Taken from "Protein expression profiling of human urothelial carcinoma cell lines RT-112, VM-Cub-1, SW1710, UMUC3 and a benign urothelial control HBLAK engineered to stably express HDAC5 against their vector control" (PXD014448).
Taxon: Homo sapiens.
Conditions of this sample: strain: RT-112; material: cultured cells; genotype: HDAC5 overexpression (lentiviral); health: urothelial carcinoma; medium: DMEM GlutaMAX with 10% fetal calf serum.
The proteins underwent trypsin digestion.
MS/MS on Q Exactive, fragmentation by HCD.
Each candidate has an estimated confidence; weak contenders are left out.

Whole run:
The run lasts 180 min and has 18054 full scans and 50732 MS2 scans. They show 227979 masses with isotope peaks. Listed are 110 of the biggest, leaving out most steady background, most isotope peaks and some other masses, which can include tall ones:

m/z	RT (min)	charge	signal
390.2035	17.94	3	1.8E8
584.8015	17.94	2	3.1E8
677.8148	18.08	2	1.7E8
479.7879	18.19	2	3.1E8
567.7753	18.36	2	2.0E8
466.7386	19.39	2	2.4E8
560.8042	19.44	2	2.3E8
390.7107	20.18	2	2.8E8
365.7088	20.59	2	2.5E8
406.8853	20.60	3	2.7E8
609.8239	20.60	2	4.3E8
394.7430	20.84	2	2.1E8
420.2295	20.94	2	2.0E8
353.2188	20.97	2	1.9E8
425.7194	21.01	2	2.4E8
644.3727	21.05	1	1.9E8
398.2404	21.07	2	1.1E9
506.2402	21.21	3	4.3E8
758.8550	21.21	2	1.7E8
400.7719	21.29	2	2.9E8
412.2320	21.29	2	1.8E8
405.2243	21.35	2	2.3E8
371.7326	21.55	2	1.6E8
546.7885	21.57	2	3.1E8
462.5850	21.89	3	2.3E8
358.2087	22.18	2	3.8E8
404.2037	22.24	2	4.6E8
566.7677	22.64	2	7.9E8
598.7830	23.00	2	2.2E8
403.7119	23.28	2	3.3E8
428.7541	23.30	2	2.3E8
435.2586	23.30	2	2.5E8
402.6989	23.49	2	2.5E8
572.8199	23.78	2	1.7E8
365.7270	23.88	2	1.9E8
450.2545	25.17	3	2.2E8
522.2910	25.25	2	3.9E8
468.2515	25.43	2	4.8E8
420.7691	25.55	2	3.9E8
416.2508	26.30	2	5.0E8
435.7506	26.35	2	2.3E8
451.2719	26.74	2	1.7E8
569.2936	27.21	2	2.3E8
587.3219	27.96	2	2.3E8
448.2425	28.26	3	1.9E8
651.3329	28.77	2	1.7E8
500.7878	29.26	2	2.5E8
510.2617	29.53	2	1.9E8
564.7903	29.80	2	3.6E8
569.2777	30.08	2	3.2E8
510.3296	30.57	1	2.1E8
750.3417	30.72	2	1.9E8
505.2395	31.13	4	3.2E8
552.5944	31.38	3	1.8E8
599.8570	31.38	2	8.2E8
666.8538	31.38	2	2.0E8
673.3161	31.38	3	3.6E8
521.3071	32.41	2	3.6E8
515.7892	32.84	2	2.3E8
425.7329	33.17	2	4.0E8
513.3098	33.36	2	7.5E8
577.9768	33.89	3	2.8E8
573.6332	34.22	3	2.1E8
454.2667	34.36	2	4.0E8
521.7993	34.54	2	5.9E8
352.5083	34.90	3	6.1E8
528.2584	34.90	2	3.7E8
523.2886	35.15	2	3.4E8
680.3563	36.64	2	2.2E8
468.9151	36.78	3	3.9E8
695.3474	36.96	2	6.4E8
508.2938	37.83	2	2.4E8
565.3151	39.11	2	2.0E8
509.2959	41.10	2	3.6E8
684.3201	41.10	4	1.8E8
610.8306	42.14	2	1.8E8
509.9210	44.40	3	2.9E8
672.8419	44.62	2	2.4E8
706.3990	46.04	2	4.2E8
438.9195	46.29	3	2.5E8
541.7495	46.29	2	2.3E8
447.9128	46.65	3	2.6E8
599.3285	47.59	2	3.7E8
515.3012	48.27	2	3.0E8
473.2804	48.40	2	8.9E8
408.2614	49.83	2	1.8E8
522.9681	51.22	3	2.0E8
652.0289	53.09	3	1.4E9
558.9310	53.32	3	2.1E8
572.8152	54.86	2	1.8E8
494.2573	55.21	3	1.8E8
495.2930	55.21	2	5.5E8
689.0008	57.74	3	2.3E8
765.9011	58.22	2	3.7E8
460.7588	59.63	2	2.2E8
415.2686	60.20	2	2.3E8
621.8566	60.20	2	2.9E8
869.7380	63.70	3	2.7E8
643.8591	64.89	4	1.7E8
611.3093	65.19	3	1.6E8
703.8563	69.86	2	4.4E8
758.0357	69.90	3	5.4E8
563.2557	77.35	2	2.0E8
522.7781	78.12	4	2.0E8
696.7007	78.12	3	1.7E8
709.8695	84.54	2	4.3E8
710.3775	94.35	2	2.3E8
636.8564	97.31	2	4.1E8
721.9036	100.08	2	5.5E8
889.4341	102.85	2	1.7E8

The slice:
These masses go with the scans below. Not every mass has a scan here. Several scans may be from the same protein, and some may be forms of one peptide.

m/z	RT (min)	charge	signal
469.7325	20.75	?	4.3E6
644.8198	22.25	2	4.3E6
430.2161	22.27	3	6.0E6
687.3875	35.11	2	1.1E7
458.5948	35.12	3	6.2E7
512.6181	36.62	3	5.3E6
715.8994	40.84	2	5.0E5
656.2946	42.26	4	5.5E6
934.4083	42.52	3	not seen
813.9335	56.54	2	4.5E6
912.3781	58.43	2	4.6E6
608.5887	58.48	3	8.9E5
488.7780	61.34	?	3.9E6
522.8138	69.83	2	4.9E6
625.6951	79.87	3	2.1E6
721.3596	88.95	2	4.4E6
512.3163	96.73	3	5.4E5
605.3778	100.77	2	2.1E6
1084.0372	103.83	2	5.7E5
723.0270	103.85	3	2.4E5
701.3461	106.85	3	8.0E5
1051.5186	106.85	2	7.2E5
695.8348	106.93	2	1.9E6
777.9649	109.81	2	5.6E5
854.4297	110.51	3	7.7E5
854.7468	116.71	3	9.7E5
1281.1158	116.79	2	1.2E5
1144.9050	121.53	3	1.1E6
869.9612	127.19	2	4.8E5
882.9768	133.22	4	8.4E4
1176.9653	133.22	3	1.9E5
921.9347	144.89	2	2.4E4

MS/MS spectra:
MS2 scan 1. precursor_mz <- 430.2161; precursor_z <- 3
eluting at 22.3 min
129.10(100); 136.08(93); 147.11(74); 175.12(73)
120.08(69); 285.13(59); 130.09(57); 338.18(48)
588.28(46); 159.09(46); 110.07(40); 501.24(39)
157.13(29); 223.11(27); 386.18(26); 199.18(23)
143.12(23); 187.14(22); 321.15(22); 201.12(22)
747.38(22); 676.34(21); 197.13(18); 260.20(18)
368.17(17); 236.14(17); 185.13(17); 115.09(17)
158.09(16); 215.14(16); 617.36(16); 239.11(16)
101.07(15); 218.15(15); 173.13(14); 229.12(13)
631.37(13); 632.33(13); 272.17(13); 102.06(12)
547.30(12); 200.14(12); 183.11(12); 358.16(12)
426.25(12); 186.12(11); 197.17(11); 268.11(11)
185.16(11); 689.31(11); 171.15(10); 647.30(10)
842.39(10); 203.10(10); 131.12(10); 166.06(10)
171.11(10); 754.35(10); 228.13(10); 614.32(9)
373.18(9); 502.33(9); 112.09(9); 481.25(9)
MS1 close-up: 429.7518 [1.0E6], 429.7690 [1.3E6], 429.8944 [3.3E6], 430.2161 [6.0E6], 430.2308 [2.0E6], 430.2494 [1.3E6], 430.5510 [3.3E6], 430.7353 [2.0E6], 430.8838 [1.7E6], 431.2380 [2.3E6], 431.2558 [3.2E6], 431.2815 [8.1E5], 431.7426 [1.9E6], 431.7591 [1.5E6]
Match: FHTITTSYYR - near certain, 99%
Protein: Ras-related protein Rab-10 (RAB10, P61026)
Assignments: {"110.07": "Imm-H", "112.09": "Imm-R-NH3", "120.08": "Imm-F", "136.08": "Imm-Y", "158.09": "y1-NH3", "175.12": "y1", "285.13": "b2", "321.15": "y2-NH3", "338.18": "y2", "368.17": "b3-H2O", "386.18": "b3", "481.25": "b4-H2O", "501.24": "y3", "588.28": "y4"}

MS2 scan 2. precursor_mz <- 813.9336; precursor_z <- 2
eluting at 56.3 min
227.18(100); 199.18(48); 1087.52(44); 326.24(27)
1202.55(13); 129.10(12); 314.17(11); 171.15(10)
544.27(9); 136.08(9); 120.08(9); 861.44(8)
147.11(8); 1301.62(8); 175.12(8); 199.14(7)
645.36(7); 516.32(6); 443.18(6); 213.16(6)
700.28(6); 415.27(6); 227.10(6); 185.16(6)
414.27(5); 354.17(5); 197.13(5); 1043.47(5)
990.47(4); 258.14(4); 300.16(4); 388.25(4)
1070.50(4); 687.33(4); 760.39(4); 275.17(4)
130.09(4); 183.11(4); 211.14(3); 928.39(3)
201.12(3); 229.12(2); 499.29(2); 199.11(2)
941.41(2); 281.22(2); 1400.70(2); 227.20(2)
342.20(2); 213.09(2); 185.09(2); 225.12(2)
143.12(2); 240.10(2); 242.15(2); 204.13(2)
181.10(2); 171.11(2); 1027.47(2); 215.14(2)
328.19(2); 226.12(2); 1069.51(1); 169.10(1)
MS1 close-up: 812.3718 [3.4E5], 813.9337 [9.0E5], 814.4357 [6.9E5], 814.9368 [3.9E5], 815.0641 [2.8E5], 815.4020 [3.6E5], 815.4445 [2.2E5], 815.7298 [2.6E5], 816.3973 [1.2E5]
Match: LLVVDPETDEQLQK - near certain, 99%
Protein: Na(+)/H(+) exchange regulatory cofactor NHE-RF1 (NHERF1, O14745)
Assignments: {"129.10": "y1-H2O", "130.09": "y1-NH3", "147.11": "y1", "171.15": "VV-CO internal", "185.09": "DP-CO internal", "185.16": "LV-CO internal", "199.11": "PE-CO internal", "199.14": "VV internal", "199.18": "a2", "213.09": "DP internal", "213.16": "LV internal", "227.10": "PE internal", "227.18": "b2", "242.15": "QL internal", "258.14": "y2-NH3", "275.17": "y2", "314.17": "VVD internal", "326.24": "b3", "388.25": "y3", "443.18": "DPET internal", "499.29": "y4-NH3", "516.32": "y4", "544.27": "y9^2", "645.36": "y5", "700.28": "PETDEQ internal", "760.39": "y6", "861.44": "y7", "990.47": "y8", "1069.51": "y9-H2O", "1070.50": "y9-NH3", "1087.52": "y9", "1202.55": "y10", "1301.62": "y11", "1400.70": "y12"}

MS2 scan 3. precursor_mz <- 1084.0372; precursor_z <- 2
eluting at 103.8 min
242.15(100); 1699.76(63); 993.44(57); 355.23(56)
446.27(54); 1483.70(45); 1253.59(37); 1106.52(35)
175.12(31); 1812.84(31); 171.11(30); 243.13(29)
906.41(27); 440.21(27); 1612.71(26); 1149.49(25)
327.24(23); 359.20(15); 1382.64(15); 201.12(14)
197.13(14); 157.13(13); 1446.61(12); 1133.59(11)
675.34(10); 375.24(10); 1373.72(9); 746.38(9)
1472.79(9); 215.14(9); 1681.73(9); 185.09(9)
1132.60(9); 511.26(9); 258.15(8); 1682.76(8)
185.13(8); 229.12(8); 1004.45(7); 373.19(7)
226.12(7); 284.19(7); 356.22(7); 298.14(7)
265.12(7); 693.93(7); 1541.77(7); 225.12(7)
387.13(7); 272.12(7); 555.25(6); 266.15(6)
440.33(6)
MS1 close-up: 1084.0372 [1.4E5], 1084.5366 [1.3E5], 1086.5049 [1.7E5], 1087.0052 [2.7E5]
Match: GLAILSETEFLSC(cam)ANDASIR - near certain, 99%
Protein: Phospholipase A-2-activating protein (PLAA, Q9Y263)
Assignments: {"157.13": "LA-CO internal", "171.11": "b2", "175.12": "y1", "185.13": "LA internal", "201.12": "LS internal", "242.15": "b3", "327.24": "a4", "355.23": "b4", "375.24": "y3", "446.27": "y4", "675.34": "y6", "746.38": "y7", "906.41": "y8", "993.44": "y9", "1106.52": "y10", "1253.59": "y11", "1382.64": "y12", "1483.70": "y13", "1612.71": "y14", "1681.73": "y15-H2O", "1699.76": "y15", "1812.84": "y16"}

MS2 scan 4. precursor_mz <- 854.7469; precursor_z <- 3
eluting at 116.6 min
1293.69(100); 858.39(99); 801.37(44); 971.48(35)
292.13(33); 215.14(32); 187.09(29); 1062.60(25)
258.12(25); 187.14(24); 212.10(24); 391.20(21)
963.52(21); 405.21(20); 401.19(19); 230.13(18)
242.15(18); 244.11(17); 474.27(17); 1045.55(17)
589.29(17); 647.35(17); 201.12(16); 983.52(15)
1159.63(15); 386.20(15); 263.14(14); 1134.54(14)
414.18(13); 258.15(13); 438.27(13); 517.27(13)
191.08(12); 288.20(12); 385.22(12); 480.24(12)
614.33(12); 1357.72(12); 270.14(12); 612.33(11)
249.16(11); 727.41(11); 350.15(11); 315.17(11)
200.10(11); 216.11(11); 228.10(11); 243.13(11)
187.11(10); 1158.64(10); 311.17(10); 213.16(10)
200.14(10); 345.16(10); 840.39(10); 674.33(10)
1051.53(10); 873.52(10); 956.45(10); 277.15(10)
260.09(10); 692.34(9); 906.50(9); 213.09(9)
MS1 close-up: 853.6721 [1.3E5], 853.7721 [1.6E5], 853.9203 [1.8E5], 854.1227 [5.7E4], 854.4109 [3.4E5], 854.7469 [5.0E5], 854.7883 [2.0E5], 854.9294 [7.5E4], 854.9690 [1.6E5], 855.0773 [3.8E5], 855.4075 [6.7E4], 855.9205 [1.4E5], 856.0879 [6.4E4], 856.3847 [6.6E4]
Match: GWTSFIYTISGDVYIGPDDAQQK as its M+1 isotope - very likely, 90%
Protein: Pirin (PIR, O00625)
Assignments: {"216.11": "a2", "244.11": "b2", "258.15": "y2-NH3", "260.09": "SGD internal", "345.16": "b3", "385.22": "y3-H2O", "386.20": "y3-NH3", "401.19": "y7^2", "414.18": "b4-H2O", "474.27": "y4", "589.29": "y5", "674.33": "b6-H2O", "692.34": "b6", "801.37": "y7", "840.39": "y8-H2O", "858.39": "y8", "956.45": "b8", "971.48": "y9", "1051.53": "b9-H2O", "1134.54": "y10"}

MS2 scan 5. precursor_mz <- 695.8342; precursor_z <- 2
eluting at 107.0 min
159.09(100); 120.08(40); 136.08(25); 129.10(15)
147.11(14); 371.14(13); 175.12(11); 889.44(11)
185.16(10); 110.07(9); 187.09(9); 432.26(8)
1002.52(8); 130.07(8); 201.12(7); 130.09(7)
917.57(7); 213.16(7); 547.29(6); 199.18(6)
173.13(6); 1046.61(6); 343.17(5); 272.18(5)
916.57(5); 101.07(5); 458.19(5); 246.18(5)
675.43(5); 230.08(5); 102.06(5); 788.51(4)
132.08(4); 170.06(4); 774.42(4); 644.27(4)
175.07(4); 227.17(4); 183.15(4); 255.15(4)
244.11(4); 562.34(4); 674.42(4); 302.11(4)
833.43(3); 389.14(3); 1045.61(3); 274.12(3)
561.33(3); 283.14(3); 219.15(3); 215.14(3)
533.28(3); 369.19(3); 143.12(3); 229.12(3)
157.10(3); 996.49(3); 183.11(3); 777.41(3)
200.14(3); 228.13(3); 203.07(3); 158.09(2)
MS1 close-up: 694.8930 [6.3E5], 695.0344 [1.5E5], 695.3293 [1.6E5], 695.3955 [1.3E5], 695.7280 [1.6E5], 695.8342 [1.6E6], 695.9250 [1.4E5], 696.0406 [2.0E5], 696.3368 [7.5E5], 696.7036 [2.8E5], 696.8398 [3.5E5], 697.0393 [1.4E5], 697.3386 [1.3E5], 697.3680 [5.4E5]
Match: DSWLDNIDWVK - near certain, 99%
Protein: CD2 antigen cytoplasmic tail-binding protein 2 (CD2BP2, O95400)
Assignments: {"129.10": "y1-H2O", "130.09": "y1-NH3", "147.11": "y1", "159.09": "Imm-W", "175.07": "a2", "203.07": "b2", "246.18": "y2", "371.14": "b3-H2O", "389.14": "b3", "432.26": "y3", "458.19": "DNID internal", "547.29": "y4", "774.42": "y6", "889.44": "y7", "1002.52": "y8"}

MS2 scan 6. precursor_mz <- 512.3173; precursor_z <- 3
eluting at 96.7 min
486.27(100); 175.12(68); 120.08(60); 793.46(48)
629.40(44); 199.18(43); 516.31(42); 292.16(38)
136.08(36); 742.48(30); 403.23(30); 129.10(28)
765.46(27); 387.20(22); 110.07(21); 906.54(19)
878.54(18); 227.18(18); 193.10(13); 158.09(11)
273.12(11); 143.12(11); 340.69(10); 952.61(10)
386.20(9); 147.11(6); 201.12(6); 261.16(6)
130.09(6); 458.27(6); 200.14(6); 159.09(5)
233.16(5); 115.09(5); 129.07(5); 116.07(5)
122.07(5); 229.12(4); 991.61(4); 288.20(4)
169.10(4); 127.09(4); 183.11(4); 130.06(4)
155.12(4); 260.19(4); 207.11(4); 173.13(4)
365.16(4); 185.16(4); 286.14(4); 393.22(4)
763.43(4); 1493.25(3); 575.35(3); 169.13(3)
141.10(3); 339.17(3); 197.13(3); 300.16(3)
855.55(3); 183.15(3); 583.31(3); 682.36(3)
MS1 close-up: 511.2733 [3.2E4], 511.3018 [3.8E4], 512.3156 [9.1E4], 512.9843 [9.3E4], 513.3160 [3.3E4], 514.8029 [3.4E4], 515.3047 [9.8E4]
Match: RTEVPPLLLILDR - near certain, 99%
Protein: Vacuolar protein sorting-associated protein 45 (VPS45, Q9NRW7)
Assignments: {"158.09": "y1-NH3", "169.13": "VP-CO internal", "175.12": "y1", "197.13": "VP internal", "199.18": "LL-CO internal", "201.12": "EV-CO internal", "227.18": "LL internal", "229.12": "EV internal", "273.12": "y2-NH3", "292.16": "b5^2", "340.69": "b6^2", "386.20": "y3-NH3", "387.20": "b3", "403.23": "y3", "458.27": "a4", "486.27": "b4", "516.31": "y4", "583.31": "b5", "629.40": "y5", "742.48": "y6", "765.46": "a7", "793.46": "b7", "878.54": "a8", "906.54": "b8", "952.61": "y8"}

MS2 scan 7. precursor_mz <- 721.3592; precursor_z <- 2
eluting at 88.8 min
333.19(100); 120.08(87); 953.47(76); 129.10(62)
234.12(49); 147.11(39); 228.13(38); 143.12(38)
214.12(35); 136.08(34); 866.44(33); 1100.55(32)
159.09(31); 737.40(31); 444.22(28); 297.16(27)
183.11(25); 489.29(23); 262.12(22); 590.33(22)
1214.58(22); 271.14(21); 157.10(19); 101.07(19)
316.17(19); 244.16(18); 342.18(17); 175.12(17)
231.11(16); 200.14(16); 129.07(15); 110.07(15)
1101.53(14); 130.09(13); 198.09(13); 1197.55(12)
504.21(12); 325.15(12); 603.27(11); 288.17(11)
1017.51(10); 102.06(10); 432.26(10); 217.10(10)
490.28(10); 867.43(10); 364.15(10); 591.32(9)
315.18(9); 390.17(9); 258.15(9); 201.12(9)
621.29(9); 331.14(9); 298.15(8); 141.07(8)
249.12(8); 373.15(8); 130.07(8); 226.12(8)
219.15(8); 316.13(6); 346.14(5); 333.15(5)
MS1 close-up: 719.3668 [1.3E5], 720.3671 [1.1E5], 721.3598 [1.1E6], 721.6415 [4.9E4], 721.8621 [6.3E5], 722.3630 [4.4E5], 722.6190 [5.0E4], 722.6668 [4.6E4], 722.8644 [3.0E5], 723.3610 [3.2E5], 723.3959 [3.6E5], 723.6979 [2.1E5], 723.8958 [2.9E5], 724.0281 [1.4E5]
Match: AGVNFSEFTGVWK - near certain, 99%
Protein: Programmed cell death protein 6 (PDCD6, O75340)
Assignments: {"101.07": "a2", "102.06": "Imm-E", "120.08": "Imm-F", "129.07": "b2", "129.10": "y1-H2O", "130.09": "y1-NH3", "147.11": "y1", "157.10": "GV internal", "159.09": "Imm-W", "200.14": "a3", "214.12": "VN internal", "228.13": "b3", "231.11": "FT-H2O internal", "234.12": "NF-CO internal", "249.12": "FT internal", "258.15": "TGV internal", "262.12": "NF internal", "271.14": "GVN internal", "315.18": "y2-H2O", "316.17": "y2-NH3", "325.15": "b4-NH3", "333.19": "y2", "342.18": "b4", "346.14": "FSE-H2O internal", "364.15": "FSE internal", "432.26": "y3", "444.22": "TGVW internal", "590.33": "y5", "737.40": "y6", "866.44": "y7", "953.47": "y8", "1100.55": "y9", "1197.55": "y10-NH3", "1214.58": "y10"}

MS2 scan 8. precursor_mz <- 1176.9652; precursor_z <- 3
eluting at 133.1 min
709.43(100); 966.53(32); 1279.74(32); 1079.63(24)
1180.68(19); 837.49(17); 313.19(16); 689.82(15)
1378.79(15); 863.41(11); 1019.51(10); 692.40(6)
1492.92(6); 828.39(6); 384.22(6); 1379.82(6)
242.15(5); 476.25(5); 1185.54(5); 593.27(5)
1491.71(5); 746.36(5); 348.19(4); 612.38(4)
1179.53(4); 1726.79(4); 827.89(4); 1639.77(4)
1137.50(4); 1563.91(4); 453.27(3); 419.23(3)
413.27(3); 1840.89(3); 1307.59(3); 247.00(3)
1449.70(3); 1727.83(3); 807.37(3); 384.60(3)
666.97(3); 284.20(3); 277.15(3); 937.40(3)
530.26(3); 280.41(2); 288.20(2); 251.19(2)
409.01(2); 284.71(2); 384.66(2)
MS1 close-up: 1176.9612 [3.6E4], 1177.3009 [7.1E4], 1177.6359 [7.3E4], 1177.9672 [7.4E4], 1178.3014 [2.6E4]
Match: YLC(cam)DEQKELQALYALQALVVTLEQPPNLLR - near certain, 99%
Protein: Eukaryotic translation initiation factor 4 gamma 1 (EIF4G1, Q04637)
Assignments: {"242.15": "LQ internal", "277.15": "b2", "284.20": "ALV internal", "288.20": "y2", "313.19": "LQA internal", "348.19": "ALY internal", "384.22": "ALQA internal", "413.27": "LVVT internal", "419.23": "ALYA internal", "476.25": "QALY internal", "612.38": "y5", "689.82": "b11^2", "692.40": "y6-NH3", "709.43": "y6", "746.36": "b12^2", "827.89": "b13^2", "828.39": "b13^2 isotope", "837.49": "y7", "863.41": "b14^2", "937.40": "b7", "966.53": "y8", "1019.51": "b17^2", "1079.63": "y9", "1179.53": "b9", "1180.68": "y10", "1279.74": "y11", "1307.59": "b10", "1378.79": "y12", "1491.71": "b12"}

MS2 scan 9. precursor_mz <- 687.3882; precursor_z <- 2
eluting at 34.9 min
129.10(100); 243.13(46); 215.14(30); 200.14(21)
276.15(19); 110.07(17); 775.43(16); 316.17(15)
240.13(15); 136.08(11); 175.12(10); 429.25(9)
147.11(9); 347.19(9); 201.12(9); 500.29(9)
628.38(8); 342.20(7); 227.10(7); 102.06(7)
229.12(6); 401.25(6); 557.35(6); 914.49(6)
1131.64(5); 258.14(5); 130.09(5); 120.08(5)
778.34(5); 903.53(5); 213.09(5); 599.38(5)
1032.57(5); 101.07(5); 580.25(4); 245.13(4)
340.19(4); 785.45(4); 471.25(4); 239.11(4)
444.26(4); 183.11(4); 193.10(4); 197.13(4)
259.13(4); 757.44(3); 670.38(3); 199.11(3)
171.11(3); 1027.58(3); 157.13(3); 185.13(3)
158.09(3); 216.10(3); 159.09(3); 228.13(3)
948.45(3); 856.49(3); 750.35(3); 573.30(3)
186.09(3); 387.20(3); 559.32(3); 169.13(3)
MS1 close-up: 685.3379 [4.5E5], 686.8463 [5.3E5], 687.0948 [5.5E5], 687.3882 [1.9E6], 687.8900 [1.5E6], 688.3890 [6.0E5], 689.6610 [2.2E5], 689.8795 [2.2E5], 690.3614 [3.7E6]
Match: IEVEKPFAIAKE - near certain, 99%
Protein: Peptidyl-prolyl cis-trans isomerase B (PPIB, P23284)
Assignments: {"102.06": "Imm-E", "120.08": "Imm-F", "215.14": "a2", "243.13": "b2", "258.14": "y2-H2O", "259.13": "y2-NH3", "276.15": "y2", "316.17": "PFA internal", "340.19": "b6-NH3^2", "342.20": "b3", "347.19": "y3", "429.25": "PFAI internal", "444.26": "KPFA internal", "471.25": "b4", "500.29": "PFAIA internal", "628.38": "PFAIAK internal", "775.43": "y7", "903.53": "y8", "914.49": "b8", "1027.58": "b9", "1032.57": "y9", "1131.64": "y10"}

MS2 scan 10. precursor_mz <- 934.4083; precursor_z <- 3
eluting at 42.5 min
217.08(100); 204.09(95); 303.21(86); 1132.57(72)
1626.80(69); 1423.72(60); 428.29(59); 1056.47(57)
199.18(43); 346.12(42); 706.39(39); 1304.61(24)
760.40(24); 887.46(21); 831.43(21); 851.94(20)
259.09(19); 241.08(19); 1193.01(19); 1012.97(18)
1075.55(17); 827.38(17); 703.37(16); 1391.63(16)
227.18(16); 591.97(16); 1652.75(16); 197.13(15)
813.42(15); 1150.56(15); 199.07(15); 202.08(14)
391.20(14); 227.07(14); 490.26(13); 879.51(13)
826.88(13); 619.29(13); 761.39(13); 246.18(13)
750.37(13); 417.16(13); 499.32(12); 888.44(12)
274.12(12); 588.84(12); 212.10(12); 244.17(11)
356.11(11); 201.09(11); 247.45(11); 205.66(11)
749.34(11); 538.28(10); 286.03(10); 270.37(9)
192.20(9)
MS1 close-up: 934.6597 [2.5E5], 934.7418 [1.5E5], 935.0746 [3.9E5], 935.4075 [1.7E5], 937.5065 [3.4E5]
Match: SEEASWSESGVSSSSGDGPFAGGEVDKR - near certain, 99%
Protein: GRIP and coiled-coil domain-containing protein 1 (GCC1, Q96CN9)
Assignments: {"199.07": "b2-H2O", "201.09": "EA internal", "217.08": "b2", "241.08": "EE-H2O internal", "259.09": "EE internal", "274.12": "SW internal", "303.21": "y2", "346.12": "b3", "417.16": "b4", "538.28": "y10^2", "703.37": "y6", "760.40": "y7", "813.42": "y8-H2O", "826.88": "y17^2", "827.38": "y17^2 isotope", "831.43": "y8", "1012.97": "y21^2", "1056.47": "y22^2", "1075.55": "y10", "1132.57": "y11", "1193.01": "y24^2", "1304.61": "y13", "1391.63": "y14", "1652.75": "y17"}

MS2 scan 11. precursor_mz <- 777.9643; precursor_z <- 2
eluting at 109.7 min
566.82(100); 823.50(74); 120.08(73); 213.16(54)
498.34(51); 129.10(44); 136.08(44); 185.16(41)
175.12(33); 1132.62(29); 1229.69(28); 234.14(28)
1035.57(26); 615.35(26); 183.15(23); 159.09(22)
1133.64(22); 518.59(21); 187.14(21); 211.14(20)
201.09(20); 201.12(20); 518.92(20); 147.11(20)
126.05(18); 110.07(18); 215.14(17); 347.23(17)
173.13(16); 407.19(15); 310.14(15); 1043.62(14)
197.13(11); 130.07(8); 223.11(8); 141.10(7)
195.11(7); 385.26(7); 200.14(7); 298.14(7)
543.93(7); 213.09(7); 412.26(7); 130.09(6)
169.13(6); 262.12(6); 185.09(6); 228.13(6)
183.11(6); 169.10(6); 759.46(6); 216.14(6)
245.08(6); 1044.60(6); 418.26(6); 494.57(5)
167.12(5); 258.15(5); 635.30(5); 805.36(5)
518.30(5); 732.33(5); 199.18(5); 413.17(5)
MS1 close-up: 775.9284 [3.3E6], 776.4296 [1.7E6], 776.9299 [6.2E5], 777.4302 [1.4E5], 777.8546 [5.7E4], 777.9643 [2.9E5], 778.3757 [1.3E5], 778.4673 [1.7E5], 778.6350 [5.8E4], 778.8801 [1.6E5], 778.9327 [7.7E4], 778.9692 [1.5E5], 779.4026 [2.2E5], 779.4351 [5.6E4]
Match: LVLPPPDPLDLPLR - near certain, 99%
Protein: Superkiller complex protein 2 (SKIC2, Q15477)
Assignments: {"167.12": "PP-CO internal", "175.12": "y1", "183.15": "LP-CO internal", "185.09": "PD-CO internal", "185.16": "a2", "195.11": "PP internal", "211.14": "LP internal", "213.09": "PD internal", "213.16": "b2", "310.14": "PPD internal", "385.26": "y3", "407.19": "PPPD internal", "412.26": "y7^2", "498.34": "y4", "518.30": "y9^2", "566.82": "y10^2", "615.35": "y11^2", "635.30": "PPDPLD internal", "823.50": "y7", "1229.69": "y11"}

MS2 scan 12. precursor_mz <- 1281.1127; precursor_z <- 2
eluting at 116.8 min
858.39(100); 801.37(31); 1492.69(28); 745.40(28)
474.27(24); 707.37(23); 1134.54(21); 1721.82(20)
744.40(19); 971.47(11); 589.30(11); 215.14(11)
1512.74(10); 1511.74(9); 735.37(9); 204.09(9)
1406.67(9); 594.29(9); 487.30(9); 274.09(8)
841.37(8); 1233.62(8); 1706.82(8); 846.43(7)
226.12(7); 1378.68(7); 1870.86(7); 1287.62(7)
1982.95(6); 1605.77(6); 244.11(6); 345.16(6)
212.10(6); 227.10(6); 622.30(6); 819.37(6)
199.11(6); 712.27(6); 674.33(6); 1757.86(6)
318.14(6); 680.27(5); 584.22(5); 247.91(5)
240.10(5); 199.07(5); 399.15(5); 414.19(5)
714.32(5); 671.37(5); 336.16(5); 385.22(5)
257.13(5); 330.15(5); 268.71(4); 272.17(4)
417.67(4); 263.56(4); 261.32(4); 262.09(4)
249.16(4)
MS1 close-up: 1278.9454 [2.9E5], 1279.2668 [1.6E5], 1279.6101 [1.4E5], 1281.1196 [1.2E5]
Match: GWTSFIYTISGDVYIGPDDAQQK - near certain, 99%
Protein: Pirin (PIR, O00625)
Assignments: {"215.14": "TI internal", "244.11": "b2", "257.13": "QQ internal", "318.14": "TSF-H2O internal", "336.16": "TSF internal", "345.16": "b3", "385.22": "y3-H2O", "399.15": "PDDA internal", "474.27": "y4", "589.30": "y5", "674.33": "b6-H2O", "801.37": "y7", "841.37": "y8-NH3", "858.39": "y8", "971.47": "y9", "1134.54": "y10", "1233.62": "y11", "1492.69": "y14", "1605.77": "y15", "1706.82": "y16", "1982.95": "y18"}

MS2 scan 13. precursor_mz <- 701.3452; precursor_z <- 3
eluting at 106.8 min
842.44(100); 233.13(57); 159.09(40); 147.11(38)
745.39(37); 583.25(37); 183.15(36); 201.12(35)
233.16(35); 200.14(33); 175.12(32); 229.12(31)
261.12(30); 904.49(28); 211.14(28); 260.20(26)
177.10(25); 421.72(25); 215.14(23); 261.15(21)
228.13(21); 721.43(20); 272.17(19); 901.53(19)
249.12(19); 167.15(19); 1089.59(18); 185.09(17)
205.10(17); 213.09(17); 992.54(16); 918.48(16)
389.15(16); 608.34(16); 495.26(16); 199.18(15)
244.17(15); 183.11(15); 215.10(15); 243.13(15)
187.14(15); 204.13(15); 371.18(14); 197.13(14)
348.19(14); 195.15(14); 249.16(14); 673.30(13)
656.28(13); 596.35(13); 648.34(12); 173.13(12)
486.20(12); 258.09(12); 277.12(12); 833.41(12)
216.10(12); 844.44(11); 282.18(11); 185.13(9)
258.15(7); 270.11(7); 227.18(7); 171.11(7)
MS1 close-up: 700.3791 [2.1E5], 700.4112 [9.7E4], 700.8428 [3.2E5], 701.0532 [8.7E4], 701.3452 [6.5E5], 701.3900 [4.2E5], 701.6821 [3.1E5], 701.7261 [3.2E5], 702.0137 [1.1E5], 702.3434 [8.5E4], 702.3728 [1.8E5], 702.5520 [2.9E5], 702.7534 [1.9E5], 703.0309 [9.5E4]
Match: NLC(cam)DLGIVDPYPPLC(cam)DIK - very likely, 90%
Protein: Methionine aminopeptidase 2 (METAP2, P50579)
Assignments: {"147.11": "y1", "200.14": "a2", "228.13": "b2", "260.20": "y2", "371.18": "PLC(cam) internal", "389.15": "LC(cam)D internal", "421.72": "y7^2", "486.20": "PLC(cam)D internal", "583.25": "PPLC(cam)D internal", "648.34": "y5", "656.28": "b6-NH3", "673.30": "b6", "745.39": "y6", "842.44": "y7"}

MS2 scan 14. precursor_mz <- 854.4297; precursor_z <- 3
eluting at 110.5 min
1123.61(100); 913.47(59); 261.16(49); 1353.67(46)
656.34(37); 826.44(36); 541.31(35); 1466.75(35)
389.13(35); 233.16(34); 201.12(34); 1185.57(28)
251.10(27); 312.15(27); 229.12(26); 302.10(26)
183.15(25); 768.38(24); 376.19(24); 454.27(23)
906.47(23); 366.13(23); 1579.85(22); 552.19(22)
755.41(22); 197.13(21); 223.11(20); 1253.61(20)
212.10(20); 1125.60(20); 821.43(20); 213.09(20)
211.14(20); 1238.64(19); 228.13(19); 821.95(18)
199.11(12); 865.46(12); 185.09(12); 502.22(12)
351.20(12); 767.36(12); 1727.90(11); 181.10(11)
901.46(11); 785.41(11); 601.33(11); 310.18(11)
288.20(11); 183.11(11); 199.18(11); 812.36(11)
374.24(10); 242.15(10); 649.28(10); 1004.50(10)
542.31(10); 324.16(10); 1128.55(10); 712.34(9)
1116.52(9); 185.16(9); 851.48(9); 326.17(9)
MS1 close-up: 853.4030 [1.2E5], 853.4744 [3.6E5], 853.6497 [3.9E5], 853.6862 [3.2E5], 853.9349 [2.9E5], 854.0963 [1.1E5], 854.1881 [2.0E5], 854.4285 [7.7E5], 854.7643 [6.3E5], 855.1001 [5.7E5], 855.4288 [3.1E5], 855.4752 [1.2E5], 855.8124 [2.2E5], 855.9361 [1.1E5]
Match: AVYSDADIFLLDDPLSAVDSHVAK - very likely, 90%
Protein: ATP-binding cassette sub-family C member 3 (ABCC3, O15438)
Assignments: {"201.12": "y2-NH3", "302.10": "DAD internal", "324.16": "SHV internal", "326.17": "DPL internal", "366.13": "YSD internal", "374.24": "IFL internal", "376.19": "DIF internal", "389.13": "SDAD internal", "454.27": "y4", "541.31": "y5", "656.34": "y6", "755.41": "y7", "826.44": "y8", "913.47": "y9", "1123.61": "y11", "1238.64": "y12", "1353.67": "y13", "1466.75": "y14", "1579.85": "y15"}

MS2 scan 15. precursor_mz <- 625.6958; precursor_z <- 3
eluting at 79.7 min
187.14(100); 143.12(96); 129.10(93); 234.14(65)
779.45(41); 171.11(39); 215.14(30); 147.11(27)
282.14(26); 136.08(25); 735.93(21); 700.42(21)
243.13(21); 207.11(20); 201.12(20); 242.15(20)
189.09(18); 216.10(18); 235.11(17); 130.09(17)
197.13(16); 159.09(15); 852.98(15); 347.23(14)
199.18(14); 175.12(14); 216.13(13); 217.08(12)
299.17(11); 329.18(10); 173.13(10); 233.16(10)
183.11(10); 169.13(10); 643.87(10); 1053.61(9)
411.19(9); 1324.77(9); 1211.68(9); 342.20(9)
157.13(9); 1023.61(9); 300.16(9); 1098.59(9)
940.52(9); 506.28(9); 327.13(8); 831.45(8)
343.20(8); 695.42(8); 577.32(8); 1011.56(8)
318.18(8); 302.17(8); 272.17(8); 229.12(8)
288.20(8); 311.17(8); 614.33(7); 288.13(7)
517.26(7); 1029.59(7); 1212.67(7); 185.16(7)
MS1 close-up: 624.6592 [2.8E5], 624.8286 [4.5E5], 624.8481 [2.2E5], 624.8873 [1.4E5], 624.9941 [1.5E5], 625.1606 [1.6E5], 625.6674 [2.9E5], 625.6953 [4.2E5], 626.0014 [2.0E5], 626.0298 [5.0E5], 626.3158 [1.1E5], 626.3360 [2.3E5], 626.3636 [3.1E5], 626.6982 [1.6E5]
Match: GLFSAITRPTAVNSLISK - near certain, 99%
Protein: E3 UFM1-protein ligase 1 (UFL1, O94874)
Assignments: {"129.10": "y1-H2O", "130.09": "y1-NH3", "143.12": "a2", "147.11": "y1", "171.11": "b2", "216.13": "y2-H2O", "234.14": "y2", "318.18": "b3", "347.23": "y3", "643.87": "y12^2", "700.42": "y13^2", "735.93": "y14^2", "779.45": "y15^2", "852.98": "y16^2", "1029.59": "y10", "1098.59": "b11-NH3"}

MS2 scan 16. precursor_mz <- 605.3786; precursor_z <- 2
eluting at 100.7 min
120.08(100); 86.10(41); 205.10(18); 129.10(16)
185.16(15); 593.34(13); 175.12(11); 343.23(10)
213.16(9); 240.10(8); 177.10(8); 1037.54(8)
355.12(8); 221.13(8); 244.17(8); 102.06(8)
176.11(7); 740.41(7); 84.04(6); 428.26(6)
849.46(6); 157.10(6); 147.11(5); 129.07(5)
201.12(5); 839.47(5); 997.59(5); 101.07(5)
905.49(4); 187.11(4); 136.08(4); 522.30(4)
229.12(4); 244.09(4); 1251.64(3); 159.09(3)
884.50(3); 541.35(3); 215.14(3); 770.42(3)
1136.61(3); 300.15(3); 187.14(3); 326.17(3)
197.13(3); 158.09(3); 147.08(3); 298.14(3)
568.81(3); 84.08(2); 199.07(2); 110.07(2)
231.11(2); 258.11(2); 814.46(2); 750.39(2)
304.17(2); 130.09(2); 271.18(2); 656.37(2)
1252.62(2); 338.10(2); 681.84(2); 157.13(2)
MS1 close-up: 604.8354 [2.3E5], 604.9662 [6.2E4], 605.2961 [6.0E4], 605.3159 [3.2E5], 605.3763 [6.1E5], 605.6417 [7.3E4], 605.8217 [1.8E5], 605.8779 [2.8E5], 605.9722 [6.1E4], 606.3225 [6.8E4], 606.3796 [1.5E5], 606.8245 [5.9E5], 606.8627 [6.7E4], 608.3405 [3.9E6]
Match: LVLADLLEPVK - very likely, 90%
Protein: U3 small nucleolar RNA-associated protein 14 homolog A (UTP14A, Q9BVJ6)
Assignments: {"84.04": "Imm-E-H2O", "84.08": "Imm-K-NH3", "86.10": "Imm-L/I", "102.06": "Imm-E", "129.10": "y1-H2O", "130.09": "y1-NH3", "147.11": "y1", "185.16": "a2", "213.16": "b2", "343.23": "y3", "884.50": "y8", "997.59": "y9"}

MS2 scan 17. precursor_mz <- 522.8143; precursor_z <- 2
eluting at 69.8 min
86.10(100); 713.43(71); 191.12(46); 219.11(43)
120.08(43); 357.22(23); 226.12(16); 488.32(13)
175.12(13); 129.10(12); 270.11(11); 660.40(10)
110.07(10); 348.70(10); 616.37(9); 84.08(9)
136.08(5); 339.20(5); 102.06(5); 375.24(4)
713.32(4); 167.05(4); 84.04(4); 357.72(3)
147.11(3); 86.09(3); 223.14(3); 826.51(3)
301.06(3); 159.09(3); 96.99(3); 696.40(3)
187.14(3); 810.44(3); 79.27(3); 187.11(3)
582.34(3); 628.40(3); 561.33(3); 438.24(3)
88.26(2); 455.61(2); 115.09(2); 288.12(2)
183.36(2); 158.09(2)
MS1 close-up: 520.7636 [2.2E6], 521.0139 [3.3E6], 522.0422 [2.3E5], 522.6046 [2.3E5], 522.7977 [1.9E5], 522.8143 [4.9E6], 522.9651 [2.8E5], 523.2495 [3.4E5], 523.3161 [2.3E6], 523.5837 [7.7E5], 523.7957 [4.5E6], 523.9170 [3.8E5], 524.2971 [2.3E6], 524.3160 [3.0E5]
Match: AFIPQLLSR - near certain, 99%
Protein: Insulin-degrading enzyme (IDE, P14735)
Assignments: {"84.04": "Imm-Q-NH3", "86.10": "Imm-L/I", "120.08": "Imm-F", "158.09": "y1-NH3", "175.12": "y1", "191.12": "a2", "219.11": "b2", "226.12": "PQ internal", "339.20": "IPQ internal", "348.70": "y6-NH3^2", "357.22": "y6^2", "375.24": "y3", "488.32": "y4", "616.37": "y5", "696.40": "y6-NH3", "713.43": "y6", "826.51": "y7"}

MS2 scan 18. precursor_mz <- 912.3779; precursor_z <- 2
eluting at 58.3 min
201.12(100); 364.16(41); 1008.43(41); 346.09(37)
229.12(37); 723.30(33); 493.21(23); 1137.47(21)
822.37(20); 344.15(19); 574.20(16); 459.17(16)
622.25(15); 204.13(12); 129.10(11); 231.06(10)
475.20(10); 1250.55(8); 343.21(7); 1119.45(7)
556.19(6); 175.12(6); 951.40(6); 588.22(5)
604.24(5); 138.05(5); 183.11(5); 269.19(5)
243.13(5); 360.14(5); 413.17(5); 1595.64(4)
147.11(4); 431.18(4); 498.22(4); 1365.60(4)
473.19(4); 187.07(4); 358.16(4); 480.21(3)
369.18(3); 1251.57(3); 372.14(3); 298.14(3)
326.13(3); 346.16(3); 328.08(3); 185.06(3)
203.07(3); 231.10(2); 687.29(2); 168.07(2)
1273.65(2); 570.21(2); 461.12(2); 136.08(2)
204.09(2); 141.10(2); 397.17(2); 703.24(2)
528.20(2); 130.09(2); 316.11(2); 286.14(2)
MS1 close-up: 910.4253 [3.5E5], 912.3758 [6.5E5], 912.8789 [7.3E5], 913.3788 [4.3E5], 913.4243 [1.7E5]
Match: DIDDDLEGEVTEEC(cam)GK - near certain, 99%
Protein: Poly(U)-binding-splicing factor PUF60 (PUF60, Q9UHX1)
Assignments: {"129.10": "y1-H2O", "130.09": "y1-NH3", "147.11": "y1", "187.07": "EG internal", "201.12": "a2", "203.07": "DD-CO internal", "204.13": "y2", "229.12": "b2", "231.06": "DD internal", "231.10": "TE internal", "243.13": "LE internal", "286.14": "GEV internal", "316.11": "EGE internal", "326.13": "b3-H2O", "344.15": "b3", "346.09": "DDD internal", "346.16": "y3-H2O", "358.16": "DLE internal", "360.14": "TEE internal", "364.16": "y3", "431.18": "a4", "459.17": "b4", "473.19": "DDLE internal", "475.20": "y4-H2O", "493.21": "y4", "556.19": "b5-H2O", "574.20": "b5", "604.24": "y5-H2O", "622.25": "y5", "687.29": "b6", "723.30": "y6", "822.37": "y7", "1008.43": "y9", "1119.45": "y10-H2O", "1137.47": "y10", "1250.55": "y11", "1365.60": "y12", "1595.64": "y14"}

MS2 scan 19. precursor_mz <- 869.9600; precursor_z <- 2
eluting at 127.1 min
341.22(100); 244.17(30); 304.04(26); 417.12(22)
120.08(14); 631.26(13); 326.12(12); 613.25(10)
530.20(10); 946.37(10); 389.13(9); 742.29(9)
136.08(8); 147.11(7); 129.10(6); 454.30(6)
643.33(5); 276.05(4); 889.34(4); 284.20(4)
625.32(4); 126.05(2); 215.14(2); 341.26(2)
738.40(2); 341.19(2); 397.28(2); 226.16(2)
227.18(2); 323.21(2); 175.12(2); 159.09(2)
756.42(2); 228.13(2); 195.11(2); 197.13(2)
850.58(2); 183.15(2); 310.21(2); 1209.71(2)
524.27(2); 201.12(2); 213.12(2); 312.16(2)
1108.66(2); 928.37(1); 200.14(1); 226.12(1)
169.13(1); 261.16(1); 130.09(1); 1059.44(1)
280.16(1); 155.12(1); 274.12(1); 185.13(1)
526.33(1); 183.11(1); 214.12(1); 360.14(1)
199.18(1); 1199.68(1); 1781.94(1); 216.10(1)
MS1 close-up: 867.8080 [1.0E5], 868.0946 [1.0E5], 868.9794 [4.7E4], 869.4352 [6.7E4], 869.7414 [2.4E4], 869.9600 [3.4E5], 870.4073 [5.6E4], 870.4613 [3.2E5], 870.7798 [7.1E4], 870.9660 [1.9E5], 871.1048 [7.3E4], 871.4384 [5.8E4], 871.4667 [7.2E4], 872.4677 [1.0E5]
Match: C(pyrocam)C(cam)ILTEEGLLLIPPK - very likely, 90%
Protein: Pleckstrin homology-like domain family A member 1 (PHLDA1, Q8WV24)
Assignments: {"129.10": "y1-H2O", "130.09": "y1-NH3", "147.11": "y1", "195.11": "PP internal", "197.13": "LT-H2O internal", "199.18": "IL-CO internal", "215.14": "LT internal", "226.16": "y2-H2O", "227.18": "IL internal", "244.17": "y2", "274.12": "C(cam)I internal", "276.05": "a2", "284.20": "GLL internal", "304.04": "b2", "323.21": "y3-H2O", "341.22": "y3", "360.14": "TEE internal", "389.13": "a3", "397.28": "y7^2", "417.12": "b3", "454.30": "y4", "530.20": "b4", "613.25": "b5-H2O", "631.26": "b5", "742.29": "b6-H2O", "850.58": "y8", "889.34": "b7", "946.37": "b8", "1059.44": "b9", "1108.66": "y10", "1209.71": "y11"}

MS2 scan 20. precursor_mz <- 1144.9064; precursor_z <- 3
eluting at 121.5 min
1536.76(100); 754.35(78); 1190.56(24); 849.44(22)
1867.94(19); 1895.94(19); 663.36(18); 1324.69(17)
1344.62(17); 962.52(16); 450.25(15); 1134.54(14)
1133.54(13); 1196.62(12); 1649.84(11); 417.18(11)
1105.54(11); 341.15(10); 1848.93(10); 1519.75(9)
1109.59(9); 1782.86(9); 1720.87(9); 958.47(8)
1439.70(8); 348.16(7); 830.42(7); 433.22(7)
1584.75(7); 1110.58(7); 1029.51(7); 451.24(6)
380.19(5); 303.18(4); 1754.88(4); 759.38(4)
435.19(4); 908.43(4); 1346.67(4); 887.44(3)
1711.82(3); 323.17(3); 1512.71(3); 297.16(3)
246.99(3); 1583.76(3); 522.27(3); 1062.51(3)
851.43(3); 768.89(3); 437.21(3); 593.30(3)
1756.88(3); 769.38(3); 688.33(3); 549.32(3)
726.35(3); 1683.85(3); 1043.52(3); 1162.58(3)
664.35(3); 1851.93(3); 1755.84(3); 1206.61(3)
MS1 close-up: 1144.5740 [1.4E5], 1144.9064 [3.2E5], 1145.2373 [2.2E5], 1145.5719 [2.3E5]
Match: no peptide assigned

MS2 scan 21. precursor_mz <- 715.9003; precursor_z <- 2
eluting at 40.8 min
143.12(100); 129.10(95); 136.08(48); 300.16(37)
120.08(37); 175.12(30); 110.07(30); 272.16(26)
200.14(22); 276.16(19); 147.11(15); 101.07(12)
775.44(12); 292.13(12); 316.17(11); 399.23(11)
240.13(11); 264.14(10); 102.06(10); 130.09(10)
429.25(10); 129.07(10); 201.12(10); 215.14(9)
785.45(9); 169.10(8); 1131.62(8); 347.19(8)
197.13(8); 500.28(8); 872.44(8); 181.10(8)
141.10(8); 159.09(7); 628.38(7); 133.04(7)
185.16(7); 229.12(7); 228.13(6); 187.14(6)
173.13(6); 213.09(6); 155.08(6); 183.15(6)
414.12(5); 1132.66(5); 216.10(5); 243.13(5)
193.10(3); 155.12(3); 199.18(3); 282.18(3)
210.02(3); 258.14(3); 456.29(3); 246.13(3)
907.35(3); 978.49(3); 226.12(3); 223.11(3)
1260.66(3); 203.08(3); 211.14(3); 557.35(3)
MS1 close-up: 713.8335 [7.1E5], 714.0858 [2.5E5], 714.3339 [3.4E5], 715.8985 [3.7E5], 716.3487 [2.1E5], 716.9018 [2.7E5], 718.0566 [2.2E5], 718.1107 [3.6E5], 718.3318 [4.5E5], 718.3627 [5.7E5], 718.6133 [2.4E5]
Compared with scan 9, this peptide measures about 57.02 Da heavier. Recurring here: scan 9's y2, y3 and y7. Shifted by that mass: scan 9's b2 to 300.16, b3 to 399.23.
Match: (cam)-IEVEKPFAIAKE - toss-up, 60%
Protein: Peptidyl-prolyl cis-trans isomerase B (PPIB, P23284), if the peptide is right
Assignments: {"102.06": "Imm-E", "120.08": "Imm-F", "143.12": "a1", "258.14": "y2-H2O", "272.16": "a2", "276.16": "y2", "300.16": "b2", "316.17": "PFA internal", "347.19": "y3", "399.23": "b3", "429.25": "PFAI internal", "500.28": "PFAIA internal", "628.38": "PFAIAK internal", "775.44": "y7"}

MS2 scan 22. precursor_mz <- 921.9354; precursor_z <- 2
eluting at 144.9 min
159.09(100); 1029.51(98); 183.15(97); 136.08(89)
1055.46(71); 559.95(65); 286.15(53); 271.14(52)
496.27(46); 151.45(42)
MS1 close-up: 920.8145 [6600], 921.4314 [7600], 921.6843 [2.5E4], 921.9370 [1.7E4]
Match: LKGSERETQTMGMMSR as its M+1 isotope - long shot, 35%
Protein: DNA mismatch repair protein Mlh3 (MLH3, Q9UHC1), if the peptide is right
Assignments: {"1029.51": "b9"}

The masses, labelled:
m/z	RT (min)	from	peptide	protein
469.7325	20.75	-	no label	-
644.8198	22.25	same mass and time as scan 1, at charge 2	FHTITTSYYR	RAB10
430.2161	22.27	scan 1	FHTITTSYYR	RAB10
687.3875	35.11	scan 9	IEVEKPFAIAKE	PPIB
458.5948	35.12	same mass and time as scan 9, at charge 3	IEVEKPFAIAKE	PPIB
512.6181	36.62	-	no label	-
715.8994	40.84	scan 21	(cam)-IEVEKPFAIAKE (uncertain)	PPIB, if the peptide is right
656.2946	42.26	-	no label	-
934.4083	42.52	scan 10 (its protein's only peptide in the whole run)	SEEASWSESGVSSSSGDGPFAGGEVDKR	GCC1 (rests on one peptide)
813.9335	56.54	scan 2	LLVVDPETDEQLQK	NHERF1
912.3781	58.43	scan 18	DIDDDLEGEVTEEC(cam)GK	PUF60
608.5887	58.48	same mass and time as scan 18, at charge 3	DIDDDLEGEVTEEC(cam)GK	PUF60
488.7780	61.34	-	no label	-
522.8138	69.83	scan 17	AFIPQLLSR	IDE
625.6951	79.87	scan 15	GLFSAITRPTAVNSLISK	UFL1
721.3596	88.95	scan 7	AGVNFSEFTGVWK	PDCD6
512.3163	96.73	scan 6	RTEVPPLLLILDR	VPS45
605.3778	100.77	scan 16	LVLADLLEPVK	UTP14A
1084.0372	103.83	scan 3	GLAILSETEFLSC(cam)ANDASIR	PLAA
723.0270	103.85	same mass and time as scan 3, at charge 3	GLAILSETEFLSC(cam)ANDASIR	PLAA
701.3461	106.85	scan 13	NLC(cam)DLGIVDPYPPLC(cam)DIK	METAP2
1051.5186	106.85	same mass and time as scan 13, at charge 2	NLC(cam)DLGIVDPYPPLC(cam)DIK	METAP2
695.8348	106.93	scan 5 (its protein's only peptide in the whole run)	DSWLDNIDWVK	CD2BP2 (rests on one peptide)
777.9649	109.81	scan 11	LVLPPPDPLDLPLR	SKIC2
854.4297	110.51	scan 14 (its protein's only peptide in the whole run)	AVYSDADIFLLDDPLSAVDSHVAK	ABCC3 (rests on one peptide)
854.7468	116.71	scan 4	GWTSFIYTISGDVYIGPDDAQQK as its M+1 isotope	PIR
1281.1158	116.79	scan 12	GWTSFIYTISGDVYIGPDDAQQK	PIR
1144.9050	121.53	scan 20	no label	-
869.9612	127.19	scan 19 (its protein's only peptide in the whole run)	C(pyrocam)C(cam)ILTEEGLLLIPPK	PHLDA1 (rests on one peptide)
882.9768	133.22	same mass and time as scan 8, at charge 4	YLC(cam)DEQKELQALYALQALVVTLEQPPNLLR	EIF4G1
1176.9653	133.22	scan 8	YLC(cam)DEQKELQALYALQALVVTLEQPPNLLR	EIF4G1
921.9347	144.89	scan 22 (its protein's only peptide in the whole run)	LKGSERETQTMGMMSR as its M+1 isotope (only a guess)	MLH3, if the peptide is right (rests on one peptide)